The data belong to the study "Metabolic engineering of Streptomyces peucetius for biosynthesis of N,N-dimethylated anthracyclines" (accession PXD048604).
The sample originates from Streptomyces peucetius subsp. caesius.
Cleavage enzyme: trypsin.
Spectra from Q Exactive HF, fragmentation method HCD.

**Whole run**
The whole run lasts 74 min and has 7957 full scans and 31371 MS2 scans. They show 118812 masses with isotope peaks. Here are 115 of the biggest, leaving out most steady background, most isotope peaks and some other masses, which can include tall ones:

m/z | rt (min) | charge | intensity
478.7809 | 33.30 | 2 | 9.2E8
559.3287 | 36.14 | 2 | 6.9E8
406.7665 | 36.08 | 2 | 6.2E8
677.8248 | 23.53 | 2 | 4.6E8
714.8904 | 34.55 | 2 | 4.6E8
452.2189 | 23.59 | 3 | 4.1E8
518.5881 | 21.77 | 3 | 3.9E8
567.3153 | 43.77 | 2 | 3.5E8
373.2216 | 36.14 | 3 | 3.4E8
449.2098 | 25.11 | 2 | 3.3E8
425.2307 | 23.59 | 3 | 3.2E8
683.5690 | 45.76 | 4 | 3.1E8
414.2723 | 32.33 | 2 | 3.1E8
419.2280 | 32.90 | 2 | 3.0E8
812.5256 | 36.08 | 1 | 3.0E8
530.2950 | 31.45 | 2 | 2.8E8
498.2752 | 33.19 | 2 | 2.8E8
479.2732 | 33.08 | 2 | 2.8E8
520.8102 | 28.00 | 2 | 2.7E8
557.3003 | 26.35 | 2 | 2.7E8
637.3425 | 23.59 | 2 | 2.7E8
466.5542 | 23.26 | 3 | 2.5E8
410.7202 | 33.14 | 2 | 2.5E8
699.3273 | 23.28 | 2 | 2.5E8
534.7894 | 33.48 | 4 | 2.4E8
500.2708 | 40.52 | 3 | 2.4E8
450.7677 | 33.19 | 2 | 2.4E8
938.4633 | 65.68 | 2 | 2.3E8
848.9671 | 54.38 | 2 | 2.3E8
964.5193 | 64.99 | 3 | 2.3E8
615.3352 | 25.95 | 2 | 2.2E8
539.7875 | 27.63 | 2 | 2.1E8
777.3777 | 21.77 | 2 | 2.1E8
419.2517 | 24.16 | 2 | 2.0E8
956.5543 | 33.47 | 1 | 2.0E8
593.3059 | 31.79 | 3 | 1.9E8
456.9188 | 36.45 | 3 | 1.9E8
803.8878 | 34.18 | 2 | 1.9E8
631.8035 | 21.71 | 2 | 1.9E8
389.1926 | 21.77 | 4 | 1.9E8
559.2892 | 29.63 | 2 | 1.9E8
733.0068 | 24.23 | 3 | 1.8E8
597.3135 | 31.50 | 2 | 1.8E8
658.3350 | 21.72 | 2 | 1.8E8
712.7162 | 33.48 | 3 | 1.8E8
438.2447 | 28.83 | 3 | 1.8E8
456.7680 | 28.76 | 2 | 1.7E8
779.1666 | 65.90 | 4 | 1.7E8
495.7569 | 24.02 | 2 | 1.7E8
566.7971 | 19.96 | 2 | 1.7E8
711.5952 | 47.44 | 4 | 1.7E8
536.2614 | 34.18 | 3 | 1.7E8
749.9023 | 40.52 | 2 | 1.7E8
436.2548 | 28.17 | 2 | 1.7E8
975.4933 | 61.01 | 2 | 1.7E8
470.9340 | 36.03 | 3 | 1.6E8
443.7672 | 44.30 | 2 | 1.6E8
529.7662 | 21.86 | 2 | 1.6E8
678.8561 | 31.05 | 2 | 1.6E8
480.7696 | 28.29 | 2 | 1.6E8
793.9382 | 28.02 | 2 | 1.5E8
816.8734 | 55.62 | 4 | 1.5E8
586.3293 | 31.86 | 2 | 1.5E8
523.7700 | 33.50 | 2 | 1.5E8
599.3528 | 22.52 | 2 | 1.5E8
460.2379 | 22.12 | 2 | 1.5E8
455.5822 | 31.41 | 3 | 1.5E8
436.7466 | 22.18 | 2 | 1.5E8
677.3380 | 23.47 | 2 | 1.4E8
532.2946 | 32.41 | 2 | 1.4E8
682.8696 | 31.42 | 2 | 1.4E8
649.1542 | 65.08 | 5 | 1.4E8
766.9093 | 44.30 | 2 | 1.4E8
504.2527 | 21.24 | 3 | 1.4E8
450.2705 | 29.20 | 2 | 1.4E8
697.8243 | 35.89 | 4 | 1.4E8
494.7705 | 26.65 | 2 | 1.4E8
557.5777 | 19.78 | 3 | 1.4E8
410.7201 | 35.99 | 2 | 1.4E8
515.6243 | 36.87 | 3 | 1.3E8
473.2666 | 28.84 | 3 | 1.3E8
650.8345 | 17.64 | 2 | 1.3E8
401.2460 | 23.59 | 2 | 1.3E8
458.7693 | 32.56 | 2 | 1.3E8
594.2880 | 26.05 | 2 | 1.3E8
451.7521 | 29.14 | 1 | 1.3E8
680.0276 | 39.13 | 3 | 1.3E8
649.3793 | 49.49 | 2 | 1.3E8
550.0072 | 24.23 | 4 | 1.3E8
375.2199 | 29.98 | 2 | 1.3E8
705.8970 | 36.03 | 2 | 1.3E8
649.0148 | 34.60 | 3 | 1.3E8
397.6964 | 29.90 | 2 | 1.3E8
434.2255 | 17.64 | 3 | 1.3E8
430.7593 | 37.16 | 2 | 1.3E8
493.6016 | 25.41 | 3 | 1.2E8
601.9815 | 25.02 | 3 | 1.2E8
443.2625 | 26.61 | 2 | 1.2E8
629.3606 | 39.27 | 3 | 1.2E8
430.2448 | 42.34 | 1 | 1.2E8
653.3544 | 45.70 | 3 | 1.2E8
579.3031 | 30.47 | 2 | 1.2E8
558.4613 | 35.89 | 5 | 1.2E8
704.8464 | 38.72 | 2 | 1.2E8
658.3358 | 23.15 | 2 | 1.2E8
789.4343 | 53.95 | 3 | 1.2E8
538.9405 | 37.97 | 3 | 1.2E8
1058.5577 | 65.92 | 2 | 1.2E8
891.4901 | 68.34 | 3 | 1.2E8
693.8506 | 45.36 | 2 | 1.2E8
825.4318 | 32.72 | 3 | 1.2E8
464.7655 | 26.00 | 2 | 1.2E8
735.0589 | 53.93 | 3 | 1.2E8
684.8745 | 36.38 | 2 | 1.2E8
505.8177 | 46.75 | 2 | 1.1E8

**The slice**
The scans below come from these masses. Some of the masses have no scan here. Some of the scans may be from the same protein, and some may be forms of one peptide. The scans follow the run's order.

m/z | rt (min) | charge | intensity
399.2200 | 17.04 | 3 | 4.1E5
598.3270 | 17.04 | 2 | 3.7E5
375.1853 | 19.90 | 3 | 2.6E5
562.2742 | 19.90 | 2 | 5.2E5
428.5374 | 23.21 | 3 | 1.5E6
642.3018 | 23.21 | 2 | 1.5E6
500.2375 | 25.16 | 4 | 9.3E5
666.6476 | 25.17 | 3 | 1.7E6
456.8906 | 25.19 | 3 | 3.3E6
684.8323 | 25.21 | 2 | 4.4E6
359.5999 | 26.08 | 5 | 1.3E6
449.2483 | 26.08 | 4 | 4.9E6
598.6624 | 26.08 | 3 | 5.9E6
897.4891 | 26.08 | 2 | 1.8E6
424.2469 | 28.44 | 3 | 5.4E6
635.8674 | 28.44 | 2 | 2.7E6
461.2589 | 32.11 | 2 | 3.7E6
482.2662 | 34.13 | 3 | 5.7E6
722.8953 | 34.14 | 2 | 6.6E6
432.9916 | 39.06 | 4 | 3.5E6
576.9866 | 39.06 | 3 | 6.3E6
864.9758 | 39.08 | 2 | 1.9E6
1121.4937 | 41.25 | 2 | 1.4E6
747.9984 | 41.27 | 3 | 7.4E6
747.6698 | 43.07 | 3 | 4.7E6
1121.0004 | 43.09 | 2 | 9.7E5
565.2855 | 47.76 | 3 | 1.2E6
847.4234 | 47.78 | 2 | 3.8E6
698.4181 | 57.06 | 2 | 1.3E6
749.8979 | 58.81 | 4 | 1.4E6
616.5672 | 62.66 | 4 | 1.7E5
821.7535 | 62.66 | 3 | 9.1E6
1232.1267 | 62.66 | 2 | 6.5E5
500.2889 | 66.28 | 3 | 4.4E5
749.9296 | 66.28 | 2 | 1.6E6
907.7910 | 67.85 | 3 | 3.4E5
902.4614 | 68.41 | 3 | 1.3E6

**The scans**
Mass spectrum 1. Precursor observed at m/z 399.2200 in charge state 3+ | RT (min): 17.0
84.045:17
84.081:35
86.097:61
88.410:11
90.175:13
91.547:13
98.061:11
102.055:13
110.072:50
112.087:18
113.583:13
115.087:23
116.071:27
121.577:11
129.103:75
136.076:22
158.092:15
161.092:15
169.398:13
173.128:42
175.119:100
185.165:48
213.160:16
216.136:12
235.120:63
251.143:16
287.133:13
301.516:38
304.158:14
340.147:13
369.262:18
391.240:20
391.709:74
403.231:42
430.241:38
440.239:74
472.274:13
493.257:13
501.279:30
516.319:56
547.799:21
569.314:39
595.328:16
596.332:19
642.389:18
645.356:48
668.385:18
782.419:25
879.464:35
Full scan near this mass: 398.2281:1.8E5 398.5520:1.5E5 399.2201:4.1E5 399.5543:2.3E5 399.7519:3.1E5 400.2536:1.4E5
Assignments: 175.119: y1, 304.158: y2, 403.231: y3, 516.319: y4, 645.356: y5, 782.419: y6, 391.709: y6 2+, 879.464: y7, 440.239: y7 2+, 547.799: y9 2+, 158.092: y1-NH3, 287.133: y2-NH3, 161.092: a2, 185.165: int IV-CO, 213.160: int IV, 216.136: int SK, 235.120: int PH, 84.045: imm(E-H2O), 84.081: imm(K-NH3), 86.097: imm(L/I), 102.055: imm(E), 110.072: imm(H), 112.087: imm(R-NH3)
Candidates:
1. TSKPHEIVER	almost certain, 99%

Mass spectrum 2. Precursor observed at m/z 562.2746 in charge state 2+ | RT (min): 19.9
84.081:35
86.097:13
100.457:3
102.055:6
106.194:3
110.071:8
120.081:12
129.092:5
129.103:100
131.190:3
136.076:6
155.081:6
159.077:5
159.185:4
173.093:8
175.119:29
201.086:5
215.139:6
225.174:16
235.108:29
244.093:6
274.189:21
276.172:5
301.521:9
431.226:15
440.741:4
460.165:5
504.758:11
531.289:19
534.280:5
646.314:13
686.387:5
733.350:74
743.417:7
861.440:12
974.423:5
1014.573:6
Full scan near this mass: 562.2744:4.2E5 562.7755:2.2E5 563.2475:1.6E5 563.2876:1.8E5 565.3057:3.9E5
Assignments: 175.119: y1, 274.189: y2, 531.289: y4, 646.314: y5, 733.350: y6, 861.440: y7, 431.226: y7 2+, 504.758: y8 2+, 235.108: a2, 244.093: int DQ, 276.172: int FK, 460.165: int SDQE, 84.081: imm(K-NH3), 102.055: imm(E), 120.081: imm(F)
Candidates:
1. DFKSDQEVR	almost certain, 99%

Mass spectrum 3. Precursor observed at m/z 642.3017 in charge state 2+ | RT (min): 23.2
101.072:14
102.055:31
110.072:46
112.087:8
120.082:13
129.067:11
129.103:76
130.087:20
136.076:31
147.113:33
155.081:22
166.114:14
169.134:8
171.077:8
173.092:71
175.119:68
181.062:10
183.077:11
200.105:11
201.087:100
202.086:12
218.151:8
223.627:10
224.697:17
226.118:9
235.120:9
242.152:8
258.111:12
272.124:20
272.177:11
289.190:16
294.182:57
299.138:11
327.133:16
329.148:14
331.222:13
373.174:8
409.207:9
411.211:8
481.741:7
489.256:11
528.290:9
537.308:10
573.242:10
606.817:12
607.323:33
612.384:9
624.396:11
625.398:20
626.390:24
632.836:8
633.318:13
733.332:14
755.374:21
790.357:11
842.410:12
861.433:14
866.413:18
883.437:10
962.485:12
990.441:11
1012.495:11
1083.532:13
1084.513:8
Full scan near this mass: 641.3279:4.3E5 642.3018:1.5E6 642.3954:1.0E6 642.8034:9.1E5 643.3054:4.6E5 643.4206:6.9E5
Assignments: 147.113: y1, 294.182: y2, 409.207: y3, 537.308: y4, 755.374: y6, 883.437: y7, 1083.532: y9, 201.087: b2, 272.124: b3, 129.103: y1-H2O, 130.087: y1-NH3, 866.413: y7-NH3, 183.077: b2-H2O, 173.092: a2, 329.148: int AEQ, 101.072: imm(Q), 102.055: imm(E), 120.082: imm(F)
Candidates:
1. AEAEQSMKDFK	almost certain, 99%

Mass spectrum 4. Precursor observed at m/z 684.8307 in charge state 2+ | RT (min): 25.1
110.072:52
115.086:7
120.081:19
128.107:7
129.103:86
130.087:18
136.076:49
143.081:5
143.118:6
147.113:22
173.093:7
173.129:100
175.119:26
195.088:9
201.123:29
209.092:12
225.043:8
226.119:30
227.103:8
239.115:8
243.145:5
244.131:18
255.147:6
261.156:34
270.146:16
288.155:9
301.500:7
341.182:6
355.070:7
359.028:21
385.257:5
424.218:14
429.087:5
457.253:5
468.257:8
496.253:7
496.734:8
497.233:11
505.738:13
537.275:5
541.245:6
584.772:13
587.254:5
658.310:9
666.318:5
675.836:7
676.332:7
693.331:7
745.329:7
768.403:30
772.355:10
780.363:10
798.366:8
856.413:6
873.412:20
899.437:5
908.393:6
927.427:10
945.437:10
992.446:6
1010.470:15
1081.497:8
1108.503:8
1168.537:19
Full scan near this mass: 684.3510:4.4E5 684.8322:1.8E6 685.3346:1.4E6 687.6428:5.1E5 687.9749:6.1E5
Assignments: 147.113: y1, 261.156: y2, 424.218: y3, 658.310: y5, 772.355: y6, 873.412: y7, 1010.470: y8, 505.738: y8 2+, 1081.497: y9, 1168.537: y10, 584.772: y10 2+, 201.123: b2, 288.155: b3, 496.253: b5, 798.366: b8, 945.437: b9, 1108.503: b10, 129.103: y1-H2O, 130.087: y1-NH3, 243.145: y2-H2O, 244.131: y2-NH3, 992.446: y8-H2O, 496.734: y8-H2O 2+, 497.233: y8-NH3 2+, 270.146: b3-H2O, 341.182: b4-H2O, 693.331: b7-H2O, 780.363: b8-H2O, 927.427: b9-H2O, 173.129: a2, 468.257: a5, 675.836: precursor-H2O 2+, 239.115: int HT, 110.072: imm(H), 120.081: imm(F), 136.076: imm(Y), 676.332: precursor-H2O 2+ iso1
Candidates:
1. SISAHTNSFYNK	almost certain, 99%

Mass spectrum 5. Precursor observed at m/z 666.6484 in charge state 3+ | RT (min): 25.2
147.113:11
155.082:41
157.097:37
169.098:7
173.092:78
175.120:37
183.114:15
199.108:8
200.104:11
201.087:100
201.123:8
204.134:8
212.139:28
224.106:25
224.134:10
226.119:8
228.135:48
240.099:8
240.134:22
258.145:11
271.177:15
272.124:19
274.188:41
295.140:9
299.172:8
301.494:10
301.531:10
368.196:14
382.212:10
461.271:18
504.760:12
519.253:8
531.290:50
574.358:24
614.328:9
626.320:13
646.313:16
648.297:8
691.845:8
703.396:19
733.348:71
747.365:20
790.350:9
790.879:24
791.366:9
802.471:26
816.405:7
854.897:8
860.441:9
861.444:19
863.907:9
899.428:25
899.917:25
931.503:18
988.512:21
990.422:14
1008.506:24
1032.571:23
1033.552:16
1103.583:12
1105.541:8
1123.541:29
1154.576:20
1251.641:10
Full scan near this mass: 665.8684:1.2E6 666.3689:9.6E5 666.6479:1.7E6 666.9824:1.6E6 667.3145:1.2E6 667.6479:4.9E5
Compared with scan 3, the neutral mass is about 714.33 Da heavier. Shared peaks include that scan's b2 and b3. Moved by the same mass: that scan's y1 to 861.444 (y7 here), y2 to 1008.506 (y8 here), y3 to 1123.541 (y9 here), y4 to 1251.641 (y10 here).
Assignments: 175.120: y1, 274.188: y2, 531.290: y4, 646.313: y5, 733.348: y6, 861.444: y7, 1008.506: y8, 504.760: y8 2+, 1123.541: y9, 1251.641: y10, 626.320: y10 2+, 691.845: y11 2+, 863.907: y14 2+, 899.428: y15 2+, 201.087: b2, 272.124: b3, 990.422: b9, 1105.541: y9-H2O, 790.879: y13-NH3 2+, 854.897: y14-H2O 2+, 173.092: a2
Candidates:
1. AEAEQSMKDFKSDQEVR	almost certain, 99%

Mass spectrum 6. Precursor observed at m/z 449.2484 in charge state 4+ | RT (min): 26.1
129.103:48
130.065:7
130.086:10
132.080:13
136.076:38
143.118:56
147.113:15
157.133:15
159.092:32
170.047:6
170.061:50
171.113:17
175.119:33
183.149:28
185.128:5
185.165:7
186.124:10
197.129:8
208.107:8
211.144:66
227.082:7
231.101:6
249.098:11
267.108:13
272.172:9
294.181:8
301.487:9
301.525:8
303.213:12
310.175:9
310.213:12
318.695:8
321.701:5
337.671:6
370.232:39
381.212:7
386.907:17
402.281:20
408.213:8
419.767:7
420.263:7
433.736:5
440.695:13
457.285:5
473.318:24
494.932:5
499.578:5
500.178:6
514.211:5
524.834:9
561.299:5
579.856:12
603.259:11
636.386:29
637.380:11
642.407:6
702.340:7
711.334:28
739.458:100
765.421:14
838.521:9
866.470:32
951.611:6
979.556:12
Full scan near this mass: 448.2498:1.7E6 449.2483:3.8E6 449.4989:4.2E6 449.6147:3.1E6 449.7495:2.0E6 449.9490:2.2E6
Assignments: 175.119: y1, 303.213: y2, 402.281: y3, 473.318: y4, 636.386: y5, 318.695: y5 2+, 765.421: y6, 866.470: y7, 433.736: y7 2+, 979.556: y8, 185.128: b2, 408.213: b7 2+, 310.175: b8 3+, 157.133: a2, 136.076: imm(Y)
Candidates:
1. IAQHEHVLTEYAVKR	almost certain, 99%

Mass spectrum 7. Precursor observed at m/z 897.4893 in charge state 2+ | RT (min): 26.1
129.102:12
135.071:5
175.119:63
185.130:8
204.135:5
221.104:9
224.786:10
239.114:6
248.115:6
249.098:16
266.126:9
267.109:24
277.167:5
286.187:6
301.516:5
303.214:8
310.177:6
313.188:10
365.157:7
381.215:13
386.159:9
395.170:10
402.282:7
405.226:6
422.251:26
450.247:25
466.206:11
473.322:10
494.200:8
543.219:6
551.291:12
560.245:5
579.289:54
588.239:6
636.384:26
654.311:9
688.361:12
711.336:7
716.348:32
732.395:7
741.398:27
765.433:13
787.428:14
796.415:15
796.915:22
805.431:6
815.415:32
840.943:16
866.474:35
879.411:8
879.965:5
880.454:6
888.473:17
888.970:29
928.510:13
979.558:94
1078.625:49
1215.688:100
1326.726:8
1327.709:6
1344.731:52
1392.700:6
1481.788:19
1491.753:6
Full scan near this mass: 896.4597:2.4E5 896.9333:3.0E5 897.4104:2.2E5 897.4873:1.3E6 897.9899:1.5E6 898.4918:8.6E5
Same neutral mass as scan 6, at another charge and at about the same time. Recurring here: that scan's y1, y2, y3, y4, y5, y6, y7 and y8.
Assignments: 175.119: y1, 303.214: y2, 402.282: y3, 473.322: y4, 636.384: y5, 765.433: y6, 866.474: y7, 979.558: y8, 1078.625: y9, 1215.688: y10, 1344.731: y11, 1481.788: y12, 741.398: y12 2+, 805.431: y13 2+, 840.943: y14 2+, 185.130: b2, 313.188: b3, 450.247: b4, 579.289: b5, 716.348: b6, 815.415: b7, 928.510: b8, 1392.700: b12, 1491.753: b13, 286.187: y2-NH3, 1326.726: y11-H2O, 1327.709: y11-NH3, 732.395: y12-H2O 2+, 796.415: y13-H2O 2+, 796.915: y13-NH3 2+, 422.251: a4, 551.291: a5, 787.428: a7, 888.473: precursor-H2O 2+, 888.970: precursor-NH3 2+, 239.114: int HE-CO, 249.098: int HE-H2O, 266.126: int QH, 267.109: int HE, 395.170: int QHE, 466.206: int AQHE
Candidates:
1. IAQHEHVLTEYAVKR	almost certain, 99%

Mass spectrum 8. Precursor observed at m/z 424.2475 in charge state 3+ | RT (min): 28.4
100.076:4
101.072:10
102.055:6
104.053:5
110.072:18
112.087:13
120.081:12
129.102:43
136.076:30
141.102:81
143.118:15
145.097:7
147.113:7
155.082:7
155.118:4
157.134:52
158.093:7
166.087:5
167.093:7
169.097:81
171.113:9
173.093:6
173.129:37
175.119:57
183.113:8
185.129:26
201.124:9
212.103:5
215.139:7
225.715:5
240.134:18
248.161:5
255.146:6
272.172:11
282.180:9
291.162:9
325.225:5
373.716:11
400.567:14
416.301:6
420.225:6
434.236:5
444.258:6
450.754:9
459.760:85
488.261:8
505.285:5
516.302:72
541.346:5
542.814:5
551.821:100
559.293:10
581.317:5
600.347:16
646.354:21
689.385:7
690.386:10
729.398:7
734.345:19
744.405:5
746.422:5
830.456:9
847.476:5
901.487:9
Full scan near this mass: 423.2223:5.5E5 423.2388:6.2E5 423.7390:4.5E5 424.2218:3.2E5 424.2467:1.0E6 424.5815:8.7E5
Assignments: 175.119: y1, 505.285: y4, 746.422: y7, 373.716: y7 2+, 847.476: y8, 459.760: y9 2+, 516.302: y10 2+, 551.821: y11 2+, 600.347: y12 2+, 400.567: y12 3+, 169.097: b2, 240.134: b3, 158.093: y1-NH3, 488.261: y4-NH3, 559.293: y5-NH3, 729.398: y7-NH3, 830.456: y8-NH3, 901.487: y9-NH3, 450.754: y9-H2O 2+, 542.814: y11-H2O 2+, 141.102: a2, 143.118: int GL-CO, 145.097: int AT-CO, 155.082: int AT-H2O, 157.134: int AI-CO, 171.113: int GL, 173.093: int AT, 185.129: int AI, 282.180: int PAI, 112.087: imm(R-NH3)
Candidates:
1. APAIATGLASSRR	almost certain, 99%

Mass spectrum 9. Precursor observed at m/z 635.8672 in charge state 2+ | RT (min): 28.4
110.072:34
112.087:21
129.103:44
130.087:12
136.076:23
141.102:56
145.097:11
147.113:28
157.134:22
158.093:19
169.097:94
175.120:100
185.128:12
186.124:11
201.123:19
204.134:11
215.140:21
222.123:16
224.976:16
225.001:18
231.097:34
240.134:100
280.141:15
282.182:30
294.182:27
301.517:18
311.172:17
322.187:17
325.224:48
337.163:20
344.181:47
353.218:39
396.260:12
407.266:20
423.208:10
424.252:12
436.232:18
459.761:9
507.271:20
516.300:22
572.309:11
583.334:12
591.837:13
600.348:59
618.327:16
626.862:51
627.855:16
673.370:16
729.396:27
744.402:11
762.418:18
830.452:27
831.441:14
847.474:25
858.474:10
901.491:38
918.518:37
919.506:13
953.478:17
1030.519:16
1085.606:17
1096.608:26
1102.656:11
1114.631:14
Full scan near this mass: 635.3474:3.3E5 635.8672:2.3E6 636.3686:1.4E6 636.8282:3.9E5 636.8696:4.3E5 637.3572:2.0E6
The same neutral mass as scan 8, in a different charge state and at about the same time. Recurring here: scan 8's b2, b3, y1, y8, y9 2+, y10 2+ and y12 2+.
Assignments: 175.120: y1, 847.474: y8, 918.518: y9, 459.761: y9 2+, 516.300: y10 2+, 600.348: y12 2+, 169.097: b2, 240.134: b3, 353.218: b4, 424.252: b5, 1096.608: b12, 158.093: y1-NH3, 729.396: y7-NH3, 830.452: y8-NH3, 901.491: y9-NH3, 1085.606: y11-NH3, 591.837: y12-NH3 2+, 222.123: b3-H2O, 141.102: a2, 325.224: a4, 396.260: a5, 626.862: precursor-H2O 2+, 157.134: int AI-CO, 185.128: int AI, 282.182: int PAI, 112.087: imm(R-NH3)
Candidates:
1. APAIATGLASSRR	almost certain, 99%

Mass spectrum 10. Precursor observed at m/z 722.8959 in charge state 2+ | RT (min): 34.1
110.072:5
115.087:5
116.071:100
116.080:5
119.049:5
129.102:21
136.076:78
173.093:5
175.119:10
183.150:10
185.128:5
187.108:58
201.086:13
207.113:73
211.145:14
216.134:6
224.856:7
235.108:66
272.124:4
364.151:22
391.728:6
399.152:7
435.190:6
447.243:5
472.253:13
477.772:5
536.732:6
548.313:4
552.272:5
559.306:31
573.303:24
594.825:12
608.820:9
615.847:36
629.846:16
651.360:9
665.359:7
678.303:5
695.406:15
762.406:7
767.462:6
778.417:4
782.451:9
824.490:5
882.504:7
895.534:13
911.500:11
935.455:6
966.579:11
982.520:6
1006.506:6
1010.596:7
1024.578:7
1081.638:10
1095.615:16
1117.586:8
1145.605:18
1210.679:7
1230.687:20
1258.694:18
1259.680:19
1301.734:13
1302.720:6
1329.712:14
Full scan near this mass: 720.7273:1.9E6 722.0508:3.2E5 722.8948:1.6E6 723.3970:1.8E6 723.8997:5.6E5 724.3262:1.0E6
Assignments: 116.071: y1, 187.108: y2, 767.462: y7, 882.504: y8, 1010.596: y9, 1081.638: y10, 1210.679: y11, 235.108: b2, 364.151: b3, 435.190: b4, 678.303: b6, 935.455: b8, 1145.605: b10, 573.303: b10 2+, 1258.694: b11, 629.846: b11 2+, 1329.712: b12, 665.359: b12 2+, 207.113: a2, 1230.687: a11, 173.093: int AE-CO, 183.150: int PL-CO, 185.128: int IA, 201.086: int AE, 211.145: int PL, 272.124: int AEA, 136.076: imm(Y)
Candidates:
1. YAEAKDRTPLIAP	almost certain, 99%

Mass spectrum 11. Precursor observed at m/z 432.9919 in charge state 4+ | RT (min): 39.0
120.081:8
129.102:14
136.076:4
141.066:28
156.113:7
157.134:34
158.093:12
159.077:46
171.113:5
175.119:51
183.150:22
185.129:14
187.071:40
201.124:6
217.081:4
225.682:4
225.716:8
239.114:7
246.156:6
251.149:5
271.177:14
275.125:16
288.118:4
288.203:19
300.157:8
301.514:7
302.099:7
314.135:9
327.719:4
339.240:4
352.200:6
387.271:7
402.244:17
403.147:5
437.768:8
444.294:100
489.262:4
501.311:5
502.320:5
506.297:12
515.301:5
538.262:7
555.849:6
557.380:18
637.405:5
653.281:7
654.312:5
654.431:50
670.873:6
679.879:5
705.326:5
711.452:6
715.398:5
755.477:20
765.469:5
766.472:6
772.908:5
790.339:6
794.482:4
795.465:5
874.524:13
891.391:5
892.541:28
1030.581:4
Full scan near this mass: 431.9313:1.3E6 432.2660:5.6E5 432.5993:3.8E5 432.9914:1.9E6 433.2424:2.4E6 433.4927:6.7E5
Assignments: 175.119: y1, 288.203: y2, 387.271: y3, 444.294: y4, 557.380: y5, 654.431: y6, 327.719: y6 2+, 755.477: y7, 892.541: y8, 515.301: y9 2+, 679.879: y12 2+, 715.398: y13 2+, 772.908: y14 2+, 185.129: b2, 300.157: b3, 538.262: b10 2+, 158.093: y1-NH3, 271.177: y2-NH3, 637.405: y6-NH3, 874.524: y8-H2O, 437.768: y8-H2O 2+, 506.297: y9-H2O 2+, 670.873: y12-H2O 2+, 157.134: a2, 159.077: int AD-CO, 171.113: int IG, 187.071: int AD, 217.081: int DT, 239.114: int HT, 251.149: int LH, 275.125: int HH, 288.118: int ADT, 302.099: int DAD, 352.200: int TLH, 403.147: int DADT
Candidates:
1. LADADTLHHTPIGVLR	almost certain, 99%

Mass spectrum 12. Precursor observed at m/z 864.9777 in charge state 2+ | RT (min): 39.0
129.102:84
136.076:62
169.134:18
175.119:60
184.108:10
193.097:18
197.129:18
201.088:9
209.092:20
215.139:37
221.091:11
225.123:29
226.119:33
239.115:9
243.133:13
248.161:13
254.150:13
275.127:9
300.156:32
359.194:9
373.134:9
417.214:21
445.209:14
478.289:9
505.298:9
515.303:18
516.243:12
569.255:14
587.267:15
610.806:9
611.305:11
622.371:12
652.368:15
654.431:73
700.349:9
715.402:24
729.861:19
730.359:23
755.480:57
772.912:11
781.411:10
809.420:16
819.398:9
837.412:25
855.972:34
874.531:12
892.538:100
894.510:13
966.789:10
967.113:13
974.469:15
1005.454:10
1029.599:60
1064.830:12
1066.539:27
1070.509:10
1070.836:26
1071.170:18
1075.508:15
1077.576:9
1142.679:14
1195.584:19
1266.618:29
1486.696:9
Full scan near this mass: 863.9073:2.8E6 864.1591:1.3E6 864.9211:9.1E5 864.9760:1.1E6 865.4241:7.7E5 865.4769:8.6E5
Same neutral mass as scan 11, at another charge and at about the same time. The peaks in common include scan 11's b3, y1, y6, y7, y8, y9 2+, y13 2+ and y14 2+.
Assignments: 175.119: y1, 654.431: y6, 755.480: y7, 892.538: y8, 1029.599: y9, 515.303: y9 2+, 1142.679: y10, 622.371: y11 2+, 715.402: y13 2+, 772.912: y14 2+, 300.156: b3, 587.267: b6, 700.349: b7, 837.412: b8, 974.469: b9, 1075.508: b10, 874.531: y8-H2O, 569.255: b6-H2O, 819.398: b8-H2O, 809.420: a8, 855.972: precursor-H2O 2+, 197.129: int TL-H2O, 215.139: int TL, 239.115: int HT, 275.127: int HH, 373.134: int ADAD
Candidates:
1. LADADTLHHTPIGVLR	almost certain, 99%
Probably mixed in: ELGYAEGDIEFKETK [z=2] - 243.133: b2, 248.161: y2, 505.298: y4, 652.368: y5, 781.411: y6, 1066.539: y9, 1195.584: y10, 1266.618: y11

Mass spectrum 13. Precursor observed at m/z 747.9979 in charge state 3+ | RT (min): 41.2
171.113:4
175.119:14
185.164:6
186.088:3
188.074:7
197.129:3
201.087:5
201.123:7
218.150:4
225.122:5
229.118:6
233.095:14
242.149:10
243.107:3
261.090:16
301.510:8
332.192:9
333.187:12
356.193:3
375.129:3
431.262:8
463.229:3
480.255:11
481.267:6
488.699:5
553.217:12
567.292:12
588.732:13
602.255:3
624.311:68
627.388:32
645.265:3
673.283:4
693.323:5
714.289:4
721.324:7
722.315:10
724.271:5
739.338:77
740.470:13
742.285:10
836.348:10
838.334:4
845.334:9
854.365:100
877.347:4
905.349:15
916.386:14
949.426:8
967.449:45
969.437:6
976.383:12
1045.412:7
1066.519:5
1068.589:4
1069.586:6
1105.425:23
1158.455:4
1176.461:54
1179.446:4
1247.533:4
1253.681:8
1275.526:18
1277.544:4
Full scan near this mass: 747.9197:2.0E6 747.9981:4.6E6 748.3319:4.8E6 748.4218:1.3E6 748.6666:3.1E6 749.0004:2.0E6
Assignments: 175.119: y1, 333.187: y3, 480.255: y4, 567.292: y5, 624.311: y6, 739.338: y7, 854.365: y8, 967.449: y9, 1066.519: y10, 261.090: b2, 375.129: b3, 742.285: b6, 905.349: b7, 976.383: b8, 488.699: b8 2+, 1105.425: b9, 553.217: b9 2+, 1176.461: b10, 588.732: b10 2+, 1275.526: b11, 463.229: y4-NH3, 721.324: y7-H2O, 722.315: y7-NH3, 836.348: y8-H2O, 949.426: y9-H2O, 724.271: b6-H2O, 1158.455: b10-H2O, 233.095: a2, 714.289: a6, 877.347: a7, 1247.533: a11, 171.113: int AV, 201.087: int AE, 201.123: int ID-CO, 229.118: int ID
Candidates:
1. MENETHYAEAVIDN(deam)GSFGTR	almost certain, 99%

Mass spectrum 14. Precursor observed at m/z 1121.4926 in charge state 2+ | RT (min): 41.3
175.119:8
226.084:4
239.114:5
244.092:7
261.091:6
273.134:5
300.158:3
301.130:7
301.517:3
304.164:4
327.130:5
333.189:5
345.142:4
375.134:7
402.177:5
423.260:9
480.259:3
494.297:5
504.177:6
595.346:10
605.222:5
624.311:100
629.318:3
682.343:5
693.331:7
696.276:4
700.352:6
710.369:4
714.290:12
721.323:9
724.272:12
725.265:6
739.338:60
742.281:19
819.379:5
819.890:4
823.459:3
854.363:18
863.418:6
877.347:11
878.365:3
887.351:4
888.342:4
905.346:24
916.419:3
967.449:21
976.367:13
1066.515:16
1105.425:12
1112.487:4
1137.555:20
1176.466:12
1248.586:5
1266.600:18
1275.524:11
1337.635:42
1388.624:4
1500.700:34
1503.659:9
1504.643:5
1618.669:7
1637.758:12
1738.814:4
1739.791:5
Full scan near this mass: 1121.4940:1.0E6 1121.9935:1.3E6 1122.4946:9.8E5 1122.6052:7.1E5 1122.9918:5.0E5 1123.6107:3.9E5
The same neutral mass as scan 13, at another charge and at about the same time. The peaks in common include that scan's y1, y3, y4, y6, y7, y8, y9 and y10.
Assignments: 175.119: y1, 333.189: y3, 480.259: y4, 624.311: y6, 739.338: y7, 854.363: y8, 967.449: y9, 1066.515: y10, 1137.555: y11, 1266.600: y12, 1337.635: y13, 1500.700: y14, 1637.758: y15, 819.379: y15 2+, 1738.814: y16, 261.091: b2, 375.134: b3, 504.177: b4, 605.222: b5, 742.281: b6, 905.346: b7, 1105.425: b9, 1176.466: b10, 1275.524: b11, 1388.624: b12, 1618.669: b14, 721.323: y7-H2O, 1248.586: y12-H2O, 724.272: b6-H2O, 714.290: a6, 877.347: a7, 1112.487: precursor-H2O 2+, 226.084: int EN-H2O, 239.114: int TH, 244.092: int EN, 273.134: int HY-CO, 300.158: int EAV, 301.130: int HY, 327.130: int NET-H2O, 345.142: int NET, 402.177: int THY
Candidates:
1. MENETHYAEAVIDN(deam)GSFGTR	almost certain, 99%

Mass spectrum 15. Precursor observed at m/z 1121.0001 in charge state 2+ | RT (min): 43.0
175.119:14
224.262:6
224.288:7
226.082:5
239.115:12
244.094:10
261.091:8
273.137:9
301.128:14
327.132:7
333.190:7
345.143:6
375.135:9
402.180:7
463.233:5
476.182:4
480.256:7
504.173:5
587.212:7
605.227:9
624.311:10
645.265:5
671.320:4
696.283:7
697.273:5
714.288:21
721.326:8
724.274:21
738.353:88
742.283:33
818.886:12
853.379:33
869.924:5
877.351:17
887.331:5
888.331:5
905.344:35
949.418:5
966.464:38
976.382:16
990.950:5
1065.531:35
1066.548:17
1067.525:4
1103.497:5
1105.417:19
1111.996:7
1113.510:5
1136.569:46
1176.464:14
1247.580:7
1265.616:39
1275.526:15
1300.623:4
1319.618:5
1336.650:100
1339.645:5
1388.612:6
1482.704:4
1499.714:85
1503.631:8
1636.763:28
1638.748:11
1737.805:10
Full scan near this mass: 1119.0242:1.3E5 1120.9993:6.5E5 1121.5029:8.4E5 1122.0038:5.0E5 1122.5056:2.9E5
Relative to scan 14, the neutral mass is about 0.99 Da lighter. Recurring here: scan 14's b9, b10, b11, b12, y1, y3, y4 and y6. Moved by the same mass: scan 14's y7 to 738.353, y8 to 853.379, y9 to 966.464, y10 to 1065.531, y11 to 1136.569.
Assignments: 175.119: y1, 333.190: y3, 480.256: y4, 624.311: y6, 738.353: y7, 853.379: y8, 966.464: y9, 1065.531: y10, 1136.569: y11, 1265.616: y12, 1336.650: y13, 1499.714: y14, 1636.763: y15, 818.886: y15 2+, 1737.805: y16, 990.950: y18 2+, 261.091: b2, 375.135: b3, 504.173: b4, 605.227: b5, 742.283: b6, 905.344: b7, 976.382: b8, 1105.417: b9, 1176.464: b10, 1275.526: b11, 1388.612: b12, 1503.631: b13, 463.233: y4-NH3, 721.326: y7-NH3, 1247.580: y12-H2O, 1319.618: y13-NH3, 1482.704: y14-NH3, 587.212: b5-H2O, 724.274: b6-H2O, 887.331: b7-H2O, 888.331: b7-NH3, 476.182: a4, 714.288: a6, 877.351: a7, 1111.996: precursor-H2O 2+, 226.082: int EN-H2O, 239.115: int TH, 244.094: int EN, 273.137: int HY-CO, 301.128: int HY, 327.132: int NET-H2O, 345.143: int NET, 402.180: int THY
Candidates:
1. MENETHYAEAVIDNGSFGTR	almost certain, 99%

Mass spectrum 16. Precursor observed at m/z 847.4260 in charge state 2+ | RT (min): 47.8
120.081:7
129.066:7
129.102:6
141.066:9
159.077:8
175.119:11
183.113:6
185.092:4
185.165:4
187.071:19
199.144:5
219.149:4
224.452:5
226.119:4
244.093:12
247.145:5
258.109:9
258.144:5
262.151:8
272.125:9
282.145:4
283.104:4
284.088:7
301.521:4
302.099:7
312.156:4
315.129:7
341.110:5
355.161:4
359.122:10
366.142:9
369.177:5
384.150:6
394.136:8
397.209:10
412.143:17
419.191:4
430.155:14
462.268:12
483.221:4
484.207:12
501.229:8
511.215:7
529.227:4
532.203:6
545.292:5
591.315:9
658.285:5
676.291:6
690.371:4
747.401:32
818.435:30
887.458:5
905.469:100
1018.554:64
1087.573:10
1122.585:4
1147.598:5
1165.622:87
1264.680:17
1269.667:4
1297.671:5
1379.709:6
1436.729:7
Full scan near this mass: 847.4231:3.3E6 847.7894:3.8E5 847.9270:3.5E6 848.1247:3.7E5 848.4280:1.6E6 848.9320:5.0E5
Assignments: 175.119: y1, 262.151: y2, 462.268: y4, 591.315: y5, 690.371: y6, 747.401: y7, 818.435: y8, 905.469: y9, 1018.554: y10, 1165.622: y11, 1264.680: y12, 1379.709: y13, 1436.729: y14, 129.066: b2, 258.109: b3, 315.129: b4, 430.155: b5, 529.227: b6, 676.291: b7, 887.458: y9-H2O, 1147.598: y11-H2O, 412.143: b5-H2O, 511.215: b6-H2O, 658.285: b7-H2O, 501.229: a6, 141.066: int SA-H2O, 159.077: int SA, 187.071: int GE, 219.149: int VF-CO, 244.093: int GEG, 247.145: int VF, 272.125: int GDV, 284.088: int EGD-H2O, 302.099: int EGD, 359.122: int GEGD, 419.191: int GDVF, 120.081: imm(F)
Candidates:
1. AGEGDVFISAGVETVSR	almost certain, 99%

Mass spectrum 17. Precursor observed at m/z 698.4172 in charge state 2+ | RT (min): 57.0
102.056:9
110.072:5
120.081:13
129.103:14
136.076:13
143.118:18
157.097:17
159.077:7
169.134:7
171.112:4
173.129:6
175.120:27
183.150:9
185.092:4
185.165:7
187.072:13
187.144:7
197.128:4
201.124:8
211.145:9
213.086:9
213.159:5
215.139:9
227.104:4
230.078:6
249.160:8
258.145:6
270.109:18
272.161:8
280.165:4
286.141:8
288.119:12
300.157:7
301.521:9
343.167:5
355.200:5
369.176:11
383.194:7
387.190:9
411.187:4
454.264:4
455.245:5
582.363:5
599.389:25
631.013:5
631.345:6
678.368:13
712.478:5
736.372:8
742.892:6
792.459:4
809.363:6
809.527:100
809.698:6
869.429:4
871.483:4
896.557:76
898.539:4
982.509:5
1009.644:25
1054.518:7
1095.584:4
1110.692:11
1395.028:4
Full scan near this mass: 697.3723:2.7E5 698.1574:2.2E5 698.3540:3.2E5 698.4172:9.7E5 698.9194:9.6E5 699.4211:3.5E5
Assignments: 175.120: y1, 599.389: y5, 712.478: y6, 809.527: y7, 896.557: y8, 1009.644: y9, 1110.692: y10, 157.097: b2, 286.141: b3, 387.190: b4, 582.363: y5-NH3, 369.176: b4-H2O, 129.103: a2, 258.145: a3, 159.077: int GE-CO, 173.129: int LS-CO, 183.150: int PL-CO, 185.092: int SP, 187.072: int GE, 187.144: int TL-CO, 197.128: int TL-H2O, 201.124: int LS, 211.145: int PL, 215.139: int TL, 270.109: int GET-H2O, 288.119: int GET, 102.056: imm(E)
Candidates:
1. VGETLSPLPLTLR	almost certain, 99%

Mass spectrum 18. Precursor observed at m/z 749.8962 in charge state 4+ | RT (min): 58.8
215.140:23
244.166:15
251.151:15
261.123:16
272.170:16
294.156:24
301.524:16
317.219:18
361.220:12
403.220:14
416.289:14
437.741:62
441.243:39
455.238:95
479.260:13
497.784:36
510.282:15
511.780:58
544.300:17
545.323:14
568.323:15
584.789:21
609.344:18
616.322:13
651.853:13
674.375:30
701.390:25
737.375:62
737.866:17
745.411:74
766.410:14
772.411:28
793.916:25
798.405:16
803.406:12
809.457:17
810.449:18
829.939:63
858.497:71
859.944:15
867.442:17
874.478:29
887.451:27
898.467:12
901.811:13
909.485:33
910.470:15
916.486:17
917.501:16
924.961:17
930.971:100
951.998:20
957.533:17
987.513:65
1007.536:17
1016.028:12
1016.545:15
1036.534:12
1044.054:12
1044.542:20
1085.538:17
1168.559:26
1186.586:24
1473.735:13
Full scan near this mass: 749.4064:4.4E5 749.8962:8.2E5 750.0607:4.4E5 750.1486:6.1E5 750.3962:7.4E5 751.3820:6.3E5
Assignments: 361.220: y3, 874.478: y7, 437.741: y7 2+, 651.853: y11 2+, 701.390: y12 2+, 829.939: y15 2+, 887.451: y16 2+, 930.971: y17 2+, 987.513: y18 2+, 1044.054: y19 2+, 294.156: b3, 544.300: b5, 772.411: b7, 455.238: b8 2+, 511.780: b9 2+, 568.323: b10 2+, 215.140: int IT, 251.151: int HL, 479.260: int HLVE
Candidates:
1. VGHHLVEHLISDGAEVVITDVREESVR at M+1	highly likely, 90%

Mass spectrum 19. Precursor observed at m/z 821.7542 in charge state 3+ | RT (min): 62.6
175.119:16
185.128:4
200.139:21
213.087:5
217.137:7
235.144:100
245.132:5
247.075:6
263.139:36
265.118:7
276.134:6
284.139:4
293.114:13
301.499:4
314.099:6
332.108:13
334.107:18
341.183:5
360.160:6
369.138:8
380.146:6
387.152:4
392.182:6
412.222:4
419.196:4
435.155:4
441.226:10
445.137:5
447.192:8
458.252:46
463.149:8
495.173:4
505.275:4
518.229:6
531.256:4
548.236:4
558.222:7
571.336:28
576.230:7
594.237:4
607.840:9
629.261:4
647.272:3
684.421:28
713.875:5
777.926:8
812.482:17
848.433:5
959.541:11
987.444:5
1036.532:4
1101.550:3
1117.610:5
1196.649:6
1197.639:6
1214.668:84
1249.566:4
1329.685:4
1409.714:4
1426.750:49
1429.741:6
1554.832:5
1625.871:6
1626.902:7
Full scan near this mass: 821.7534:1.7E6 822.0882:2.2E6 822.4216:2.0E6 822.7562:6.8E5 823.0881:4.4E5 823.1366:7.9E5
Assignments: 175.119: y1, 458.252: y3, 571.336: y4, 684.421: y5, 812.482: y6, 959.541: y7, 1117.610: y9, 1214.668: y10, 607.840: y10 2+, 1329.685: y11, 1426.750: y12, 713.875: y12 2+, 1554.832: y13, 777.926: y13 2+, 1625.871: y14, 1036.532: y18 2+, 263.139: b2, 392.182: b3, 594.237: b5, 1249.566: b11, 441.226: y3-NH3, 1196.649: y10-H2O, 1197.639: y10-NH3, 1409.714: y12-NH3, 245.132: b2-H2O, 576.230: b5-H2O, 235.144: a2, 185.128: int IA, 200.139: int AK, 213.087: int PD, 247.075: int DM, 265.118: int YE-CO, 276.134: int FQ, 284.139: int PW, 293.114: int YE, 314.099: int ESD-H2O, 332.108: int ESD, 334.107: int SDM, 341.183: int KPD, 360.160: int DMI, 380.146: int YES, 412.222: int AKPD, 447.192: int SDMI, 463.149: int ESDM, 495.173: int YESD, 531.256: int PGTFQ
Candidates:
1. VYESDMIAKPDPGTFQILPWR	almost certain, 99%

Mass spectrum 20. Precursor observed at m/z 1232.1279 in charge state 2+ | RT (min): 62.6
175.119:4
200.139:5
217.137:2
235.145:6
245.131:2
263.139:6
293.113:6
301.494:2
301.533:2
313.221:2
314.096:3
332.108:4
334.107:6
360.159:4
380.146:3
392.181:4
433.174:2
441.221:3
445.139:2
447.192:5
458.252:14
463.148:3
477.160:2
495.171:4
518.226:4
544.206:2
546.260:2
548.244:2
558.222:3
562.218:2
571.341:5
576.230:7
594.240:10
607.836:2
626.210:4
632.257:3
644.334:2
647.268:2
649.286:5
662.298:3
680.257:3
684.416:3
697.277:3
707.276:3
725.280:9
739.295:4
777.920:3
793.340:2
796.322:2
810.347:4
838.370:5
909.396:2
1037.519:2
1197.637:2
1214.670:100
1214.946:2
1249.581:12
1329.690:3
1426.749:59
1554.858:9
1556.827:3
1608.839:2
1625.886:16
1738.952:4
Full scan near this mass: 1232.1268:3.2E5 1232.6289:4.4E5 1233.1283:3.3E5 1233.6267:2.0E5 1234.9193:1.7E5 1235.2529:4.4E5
Same neutral mass as scan 19, in a different charge state and at about the same time. The peaks in common include scan 19's y5, y10, y10 2+, y11, y12, y13, y13 2+ and y14.
Assignments: 175.119: y1, 458.252: y3, 571.341: y4, 684.416: y5, 1214.670: y10, 607.836: y10 2+, 1329.690: y11, 1426.749: y12, 1554.858: y13, 777.920: y13 2+, 1625.886: y14, 1738.952: y15, 263.139: b2, 392.181: b3, 594.240: b5, 725.280: b6, 838.370: b7, 909.396: b8, 1249.581: b11, 441.221: y3-NH3, 1197.637: y10-NH3, 1608.839: y14-NH3, 245.131: b2-H2O, 576.230: b5-H2O, 707.276: b6-H2O, 235.145: a2, 200.139: int AK, 293.113: int YE, 313.221: int IAK, 314.096: int ESD-H2O, 332.108: int ESD, 334.107: int SDM, 360.159: int DMI, 380.146: int YES, 447.192: int SDMI, 463.148: int ESDM, 495.171: int YESD
Candidates:
1. VYESDMIAKPDPGTFQILPWR	almost certain, 99%

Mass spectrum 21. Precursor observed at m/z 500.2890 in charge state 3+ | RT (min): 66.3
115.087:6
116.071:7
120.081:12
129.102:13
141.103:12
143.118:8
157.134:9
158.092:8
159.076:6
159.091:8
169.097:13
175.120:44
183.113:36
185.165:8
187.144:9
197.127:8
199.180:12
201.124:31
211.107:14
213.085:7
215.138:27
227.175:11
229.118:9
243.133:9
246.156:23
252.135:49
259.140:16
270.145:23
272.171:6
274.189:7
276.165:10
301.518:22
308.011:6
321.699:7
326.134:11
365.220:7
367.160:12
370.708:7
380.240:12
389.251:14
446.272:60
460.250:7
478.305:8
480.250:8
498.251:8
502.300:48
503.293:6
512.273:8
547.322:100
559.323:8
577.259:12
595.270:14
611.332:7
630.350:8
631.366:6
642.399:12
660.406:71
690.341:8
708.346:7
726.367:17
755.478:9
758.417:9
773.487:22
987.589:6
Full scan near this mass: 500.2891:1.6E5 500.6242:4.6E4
Assignments: 175.120: y1, 276.165: y2, 389.251: y3, 446.272: y4, 547.322: y5, 660.406: y6, 773.487: y7, 229.118: b2, 726.367: b7, 158.092: y1-NH3, 259.140: y2-NH3, 642.399: y6-H2O, 321.699: y6-H2O 2+, 755.478: y7-H2O, 211.107: b2-H2O, 326.134: b3-H2O, 595.270: b6-H2O, 201.124: a2, 141.103: int PA-CO, 159.076: int TG, 169.097: int PA, 187.144: int TL-CO, 197.127: int TL-H2O, 199.180: int LL-CO, 213.085: int DP, 215.138: int TL, 227.175: int LL, 252.135: int PAT-H2O, 270.145: int PAT
Candidates:
1. EVDPATLLLTGLTR	almost certain, 99%

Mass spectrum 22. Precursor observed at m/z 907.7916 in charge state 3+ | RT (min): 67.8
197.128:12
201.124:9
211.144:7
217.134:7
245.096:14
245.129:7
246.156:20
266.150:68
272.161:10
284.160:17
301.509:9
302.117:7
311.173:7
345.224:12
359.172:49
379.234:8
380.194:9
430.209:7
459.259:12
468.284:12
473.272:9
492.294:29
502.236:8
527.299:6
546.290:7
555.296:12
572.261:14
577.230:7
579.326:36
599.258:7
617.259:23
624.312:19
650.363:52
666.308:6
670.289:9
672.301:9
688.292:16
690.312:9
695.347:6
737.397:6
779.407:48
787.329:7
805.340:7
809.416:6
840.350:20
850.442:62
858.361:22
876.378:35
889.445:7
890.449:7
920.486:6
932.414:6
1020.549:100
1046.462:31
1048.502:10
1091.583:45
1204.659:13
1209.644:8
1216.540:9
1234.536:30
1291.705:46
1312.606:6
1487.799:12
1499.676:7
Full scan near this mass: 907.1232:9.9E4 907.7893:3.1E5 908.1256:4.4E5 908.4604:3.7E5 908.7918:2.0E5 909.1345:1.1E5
Assignments: 246.156: y2, 345.224: y3, 492.294: y4, 579.326: y5, 650.363: y6, 779.407: y7, 850.442: y8, 1020.549: y10, 1091.583: y11, 546.290: y11 2+, 1204.659: y12, 1291.705: y13, 577.230: b6, 690.312: b7, 805.340: b8, 876.378: b9, 1234.536: b12, 889.445: y9-H2O, 672.301: b7-H2O, 787.329: b8-H2O, 858.361: b9-H2O, 1216.540: b12-H2O, 1499.676: b15-H2O, 197.128: int PV, 201.124: int SL, 217.134: int PF-CO, 245.096: int PM(ox), 245.129: int PF, 266.150: int PVS-H2O, 272.161: int SLA, 284.160: int PVS, 302.117: int PM(ox)G, 311.173: int NPV, 359.172: int PFN, 430.209: int APFN, 468.284: int PVSLA, 502.236: int PM(ox)GSL, 555.296: int PFNPV, 617.259: int PM(ox)GSLD, 890.449: y9-H2O iso1
Candidates:
1. STPM(ox)GSLDAPFNPVSLALGAEASFVAR	more likely than not, 70%
2. STPM(ox)GSLDAPFNPVSLAIGAEASFVAR	less likely, 25%
These differ only by I and L, which have the same mass.

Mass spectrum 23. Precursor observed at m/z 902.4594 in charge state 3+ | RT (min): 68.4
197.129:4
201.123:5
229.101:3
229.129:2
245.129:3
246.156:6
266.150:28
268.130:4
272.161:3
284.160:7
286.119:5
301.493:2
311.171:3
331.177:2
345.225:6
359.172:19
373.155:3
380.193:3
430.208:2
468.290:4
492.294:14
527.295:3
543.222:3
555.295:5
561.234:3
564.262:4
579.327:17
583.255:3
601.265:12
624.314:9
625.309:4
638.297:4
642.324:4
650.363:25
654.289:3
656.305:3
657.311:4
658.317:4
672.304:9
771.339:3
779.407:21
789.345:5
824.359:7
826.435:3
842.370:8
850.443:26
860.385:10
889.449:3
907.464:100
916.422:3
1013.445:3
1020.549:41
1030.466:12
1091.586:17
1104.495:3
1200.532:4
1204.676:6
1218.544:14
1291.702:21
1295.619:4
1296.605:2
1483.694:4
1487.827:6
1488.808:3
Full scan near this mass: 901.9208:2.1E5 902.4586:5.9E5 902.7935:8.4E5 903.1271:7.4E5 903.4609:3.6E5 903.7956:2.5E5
Assignments: 246.156: y2, 345.225: y3, 492.294: y4, 579.327: y5, 650.363: y6, 779.407: y7, 850.443: y8, 907.464: y9, 1020.549: y10, 1091.586: y11, 1204.676: y12, 1291.702: y13, 1487.827: y15, 561.234: b6, 789.345: b8, 860.385: b9, 1104.495: b11, 1218.544: b12, 229.129: y2-NH3, 889.449: y9-H2O, 268.130: b3-H2O, 543.222: b6-H2O, 656.305: b7-H2O, 771.339: b8-H2O, 842.370: b9-H2O, 1200.532: b12-H2O, 1483.694: b15-H2O, 197.129: int PV, 201.123: int SL, 229.101: int PM, 245.129: int PF, 266.150: int PVS-H2O, 272.161: int SLA, 284.160: int PVS, 311.171: int NPV, 359.172: int PFN, 373.155: int PMGS, 430.208: int APFN, 555.295: int PFNPV, 601.265: int PMGSLD, 642.324: int PFNPVS
Candidates:
1. STPMGSLDAPFNPVSLALGAEASFVAR	more likely than not, 70%
2. STPMGSLDAPFNPVSLAIGAEASFVAR	less likely, 25%
These differ only by I and L, which have the same mass.

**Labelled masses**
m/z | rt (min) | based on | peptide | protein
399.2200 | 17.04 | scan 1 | TSKPHEIVER | Metallopeptidase TldD-related protein (A0ABY6I3R9)
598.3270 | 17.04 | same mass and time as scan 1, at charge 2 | TSKPHEIVER | Metallopeptidase TldD-related protein (A0ABY6I3R9)
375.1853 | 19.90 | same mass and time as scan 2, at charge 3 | DFKSDQEVR | 2-oxoacid:ferredoxin oxidoreductase subunit beta (A0ABY6I9R9)
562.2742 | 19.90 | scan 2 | DFKSDQEVR | 2-oxoacid:ferredoxin oxidoreductase subunit beta (A0ABY6I9R9)
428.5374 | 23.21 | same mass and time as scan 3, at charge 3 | AEAEQSMKDFK | 2-oxoacid:ferredoxin oxidoreductase subunit beta (A0ABY6I9R9)
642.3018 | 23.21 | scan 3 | AEAEQSMKDFK | 2-oxoacid:ferredoxin oxidoreductase subunit beta (A0ABY6I9R9)
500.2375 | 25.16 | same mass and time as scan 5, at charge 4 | AEAEQSMKDFKSDQEVR | 2-oxoacid:ferredoxin oxidoreductase subunit beta (A0ABY6I9R9)
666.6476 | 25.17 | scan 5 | AEAEQSMKDFKSDQEVR | 2-oxoacid:ferredoxin oxidoreductase subunit beta (A0ABY6I9R9)
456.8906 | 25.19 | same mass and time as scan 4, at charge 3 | SISAHTNSFYNK | -
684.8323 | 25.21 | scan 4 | SISAHTNSFYNK | -
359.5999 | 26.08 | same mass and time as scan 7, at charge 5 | IAQHEHVLTEYAVKR | -
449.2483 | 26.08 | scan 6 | IAQHEHVLTEYAVKR | -
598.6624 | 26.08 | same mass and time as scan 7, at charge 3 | IAQHEHVLTEYAVKR | -
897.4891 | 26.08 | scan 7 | IAQHEHVLTEYAVKR | -
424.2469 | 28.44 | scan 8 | APAIATGLASSRR | 2-oxoacid:ferredoxin oxidoreductase subunit beta (A0ABY6I9R9)
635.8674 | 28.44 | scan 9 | APAIATGLASSRR | 2-oxoacid:ferredoxin oxidoreductase subunit beta (A0ABY6I9R9)
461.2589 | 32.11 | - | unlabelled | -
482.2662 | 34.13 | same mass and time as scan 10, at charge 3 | YAEAKDRTPLIAP | -
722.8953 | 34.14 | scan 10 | YAEAKDRTPLIAP | -
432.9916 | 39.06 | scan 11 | LADADTLHHTPIGVLR | 2-oxoacid:ferredoxin oxidoreductase subunit beta (A0ABY6I9R9)
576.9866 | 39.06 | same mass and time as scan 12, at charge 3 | LADADTLHHTPIGVLR | 2-oxoacid:ferredoxin oxidoreductase subunit beta (A0ABY6I9R9)
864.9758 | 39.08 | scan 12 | LADADTLHHTPIGVLR | 2-oxoacid:ferredoxin oxidoreductase subunit beta (A0ABY6I9R9)
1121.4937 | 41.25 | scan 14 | MENETHYAEAVIDN(deam)GSFGTR | -
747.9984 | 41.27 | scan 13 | MENETHYAEAVIDN(deam)GSFGTR | -
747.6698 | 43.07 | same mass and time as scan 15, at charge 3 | MENETHYAEAVIDNGSFGTR | -
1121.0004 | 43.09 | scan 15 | MENETHYAEAVIDNGSFGTR | -
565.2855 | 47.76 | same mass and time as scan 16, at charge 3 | AGEGDVFISAGVETVSR | -
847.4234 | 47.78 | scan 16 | AGEGDVFISAGVETVSR | -
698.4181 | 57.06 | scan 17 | VGETLSPLPLTLR | Metallopeptidase TldD-related protein (A0ABY6I3R9)
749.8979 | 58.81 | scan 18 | VGHHLVEHLISDGAEVVITDVREESVR at M+1 | -
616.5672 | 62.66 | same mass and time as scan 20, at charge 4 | VYESDMIAKPDPGTFQILPWR | -
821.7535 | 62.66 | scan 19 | VYESDMIAKPDPGTFQILPWR | -
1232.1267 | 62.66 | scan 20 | VYESDMIAKPDPGTFQILPWR | -
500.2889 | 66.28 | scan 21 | EVDPATLLLTGLTR | Metallopeptidase TldD-related protein (A0ABY6I3R9)
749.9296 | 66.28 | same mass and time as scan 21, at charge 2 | EVDPATLLLTGLTR | Metallopeptidase TldD-related protein (A0ABY6I3R9)
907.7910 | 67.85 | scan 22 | STPM(ox)GSLDAPFNPVSLALGAEASFVAR (I or L uncertain) | 2-oxoacid:ferredoxin oxidoreductase subunit beta (A0ABY6I9R9)
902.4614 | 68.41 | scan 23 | STPMGSLDAPFNPVSLALGAEASFVAR (I or L uncertain) | 2-oxoacid:ferredoxin oxidoreductase subunit beta (A0ABY6I9R9)

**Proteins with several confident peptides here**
- Scans 1, 17 and 21: 3 peptides of Metallopeptidase TldD-related protein (OGH68_07900, A0ABY6I3R9). These scans cover residues 5-14, 270-282 and 380-393 of its 464 residues.
- Scans 2, 3, 5, 8, 9, 11, 12, 22 and 23: 6 peptides of 2-oxoacid:ferredoxin oxidoreductase subunit beta (OGH68_21400, A0ABY6I9R9). These scans cover residues 11-27, 83-95, 155-181 and 293-308 of its 349 residues.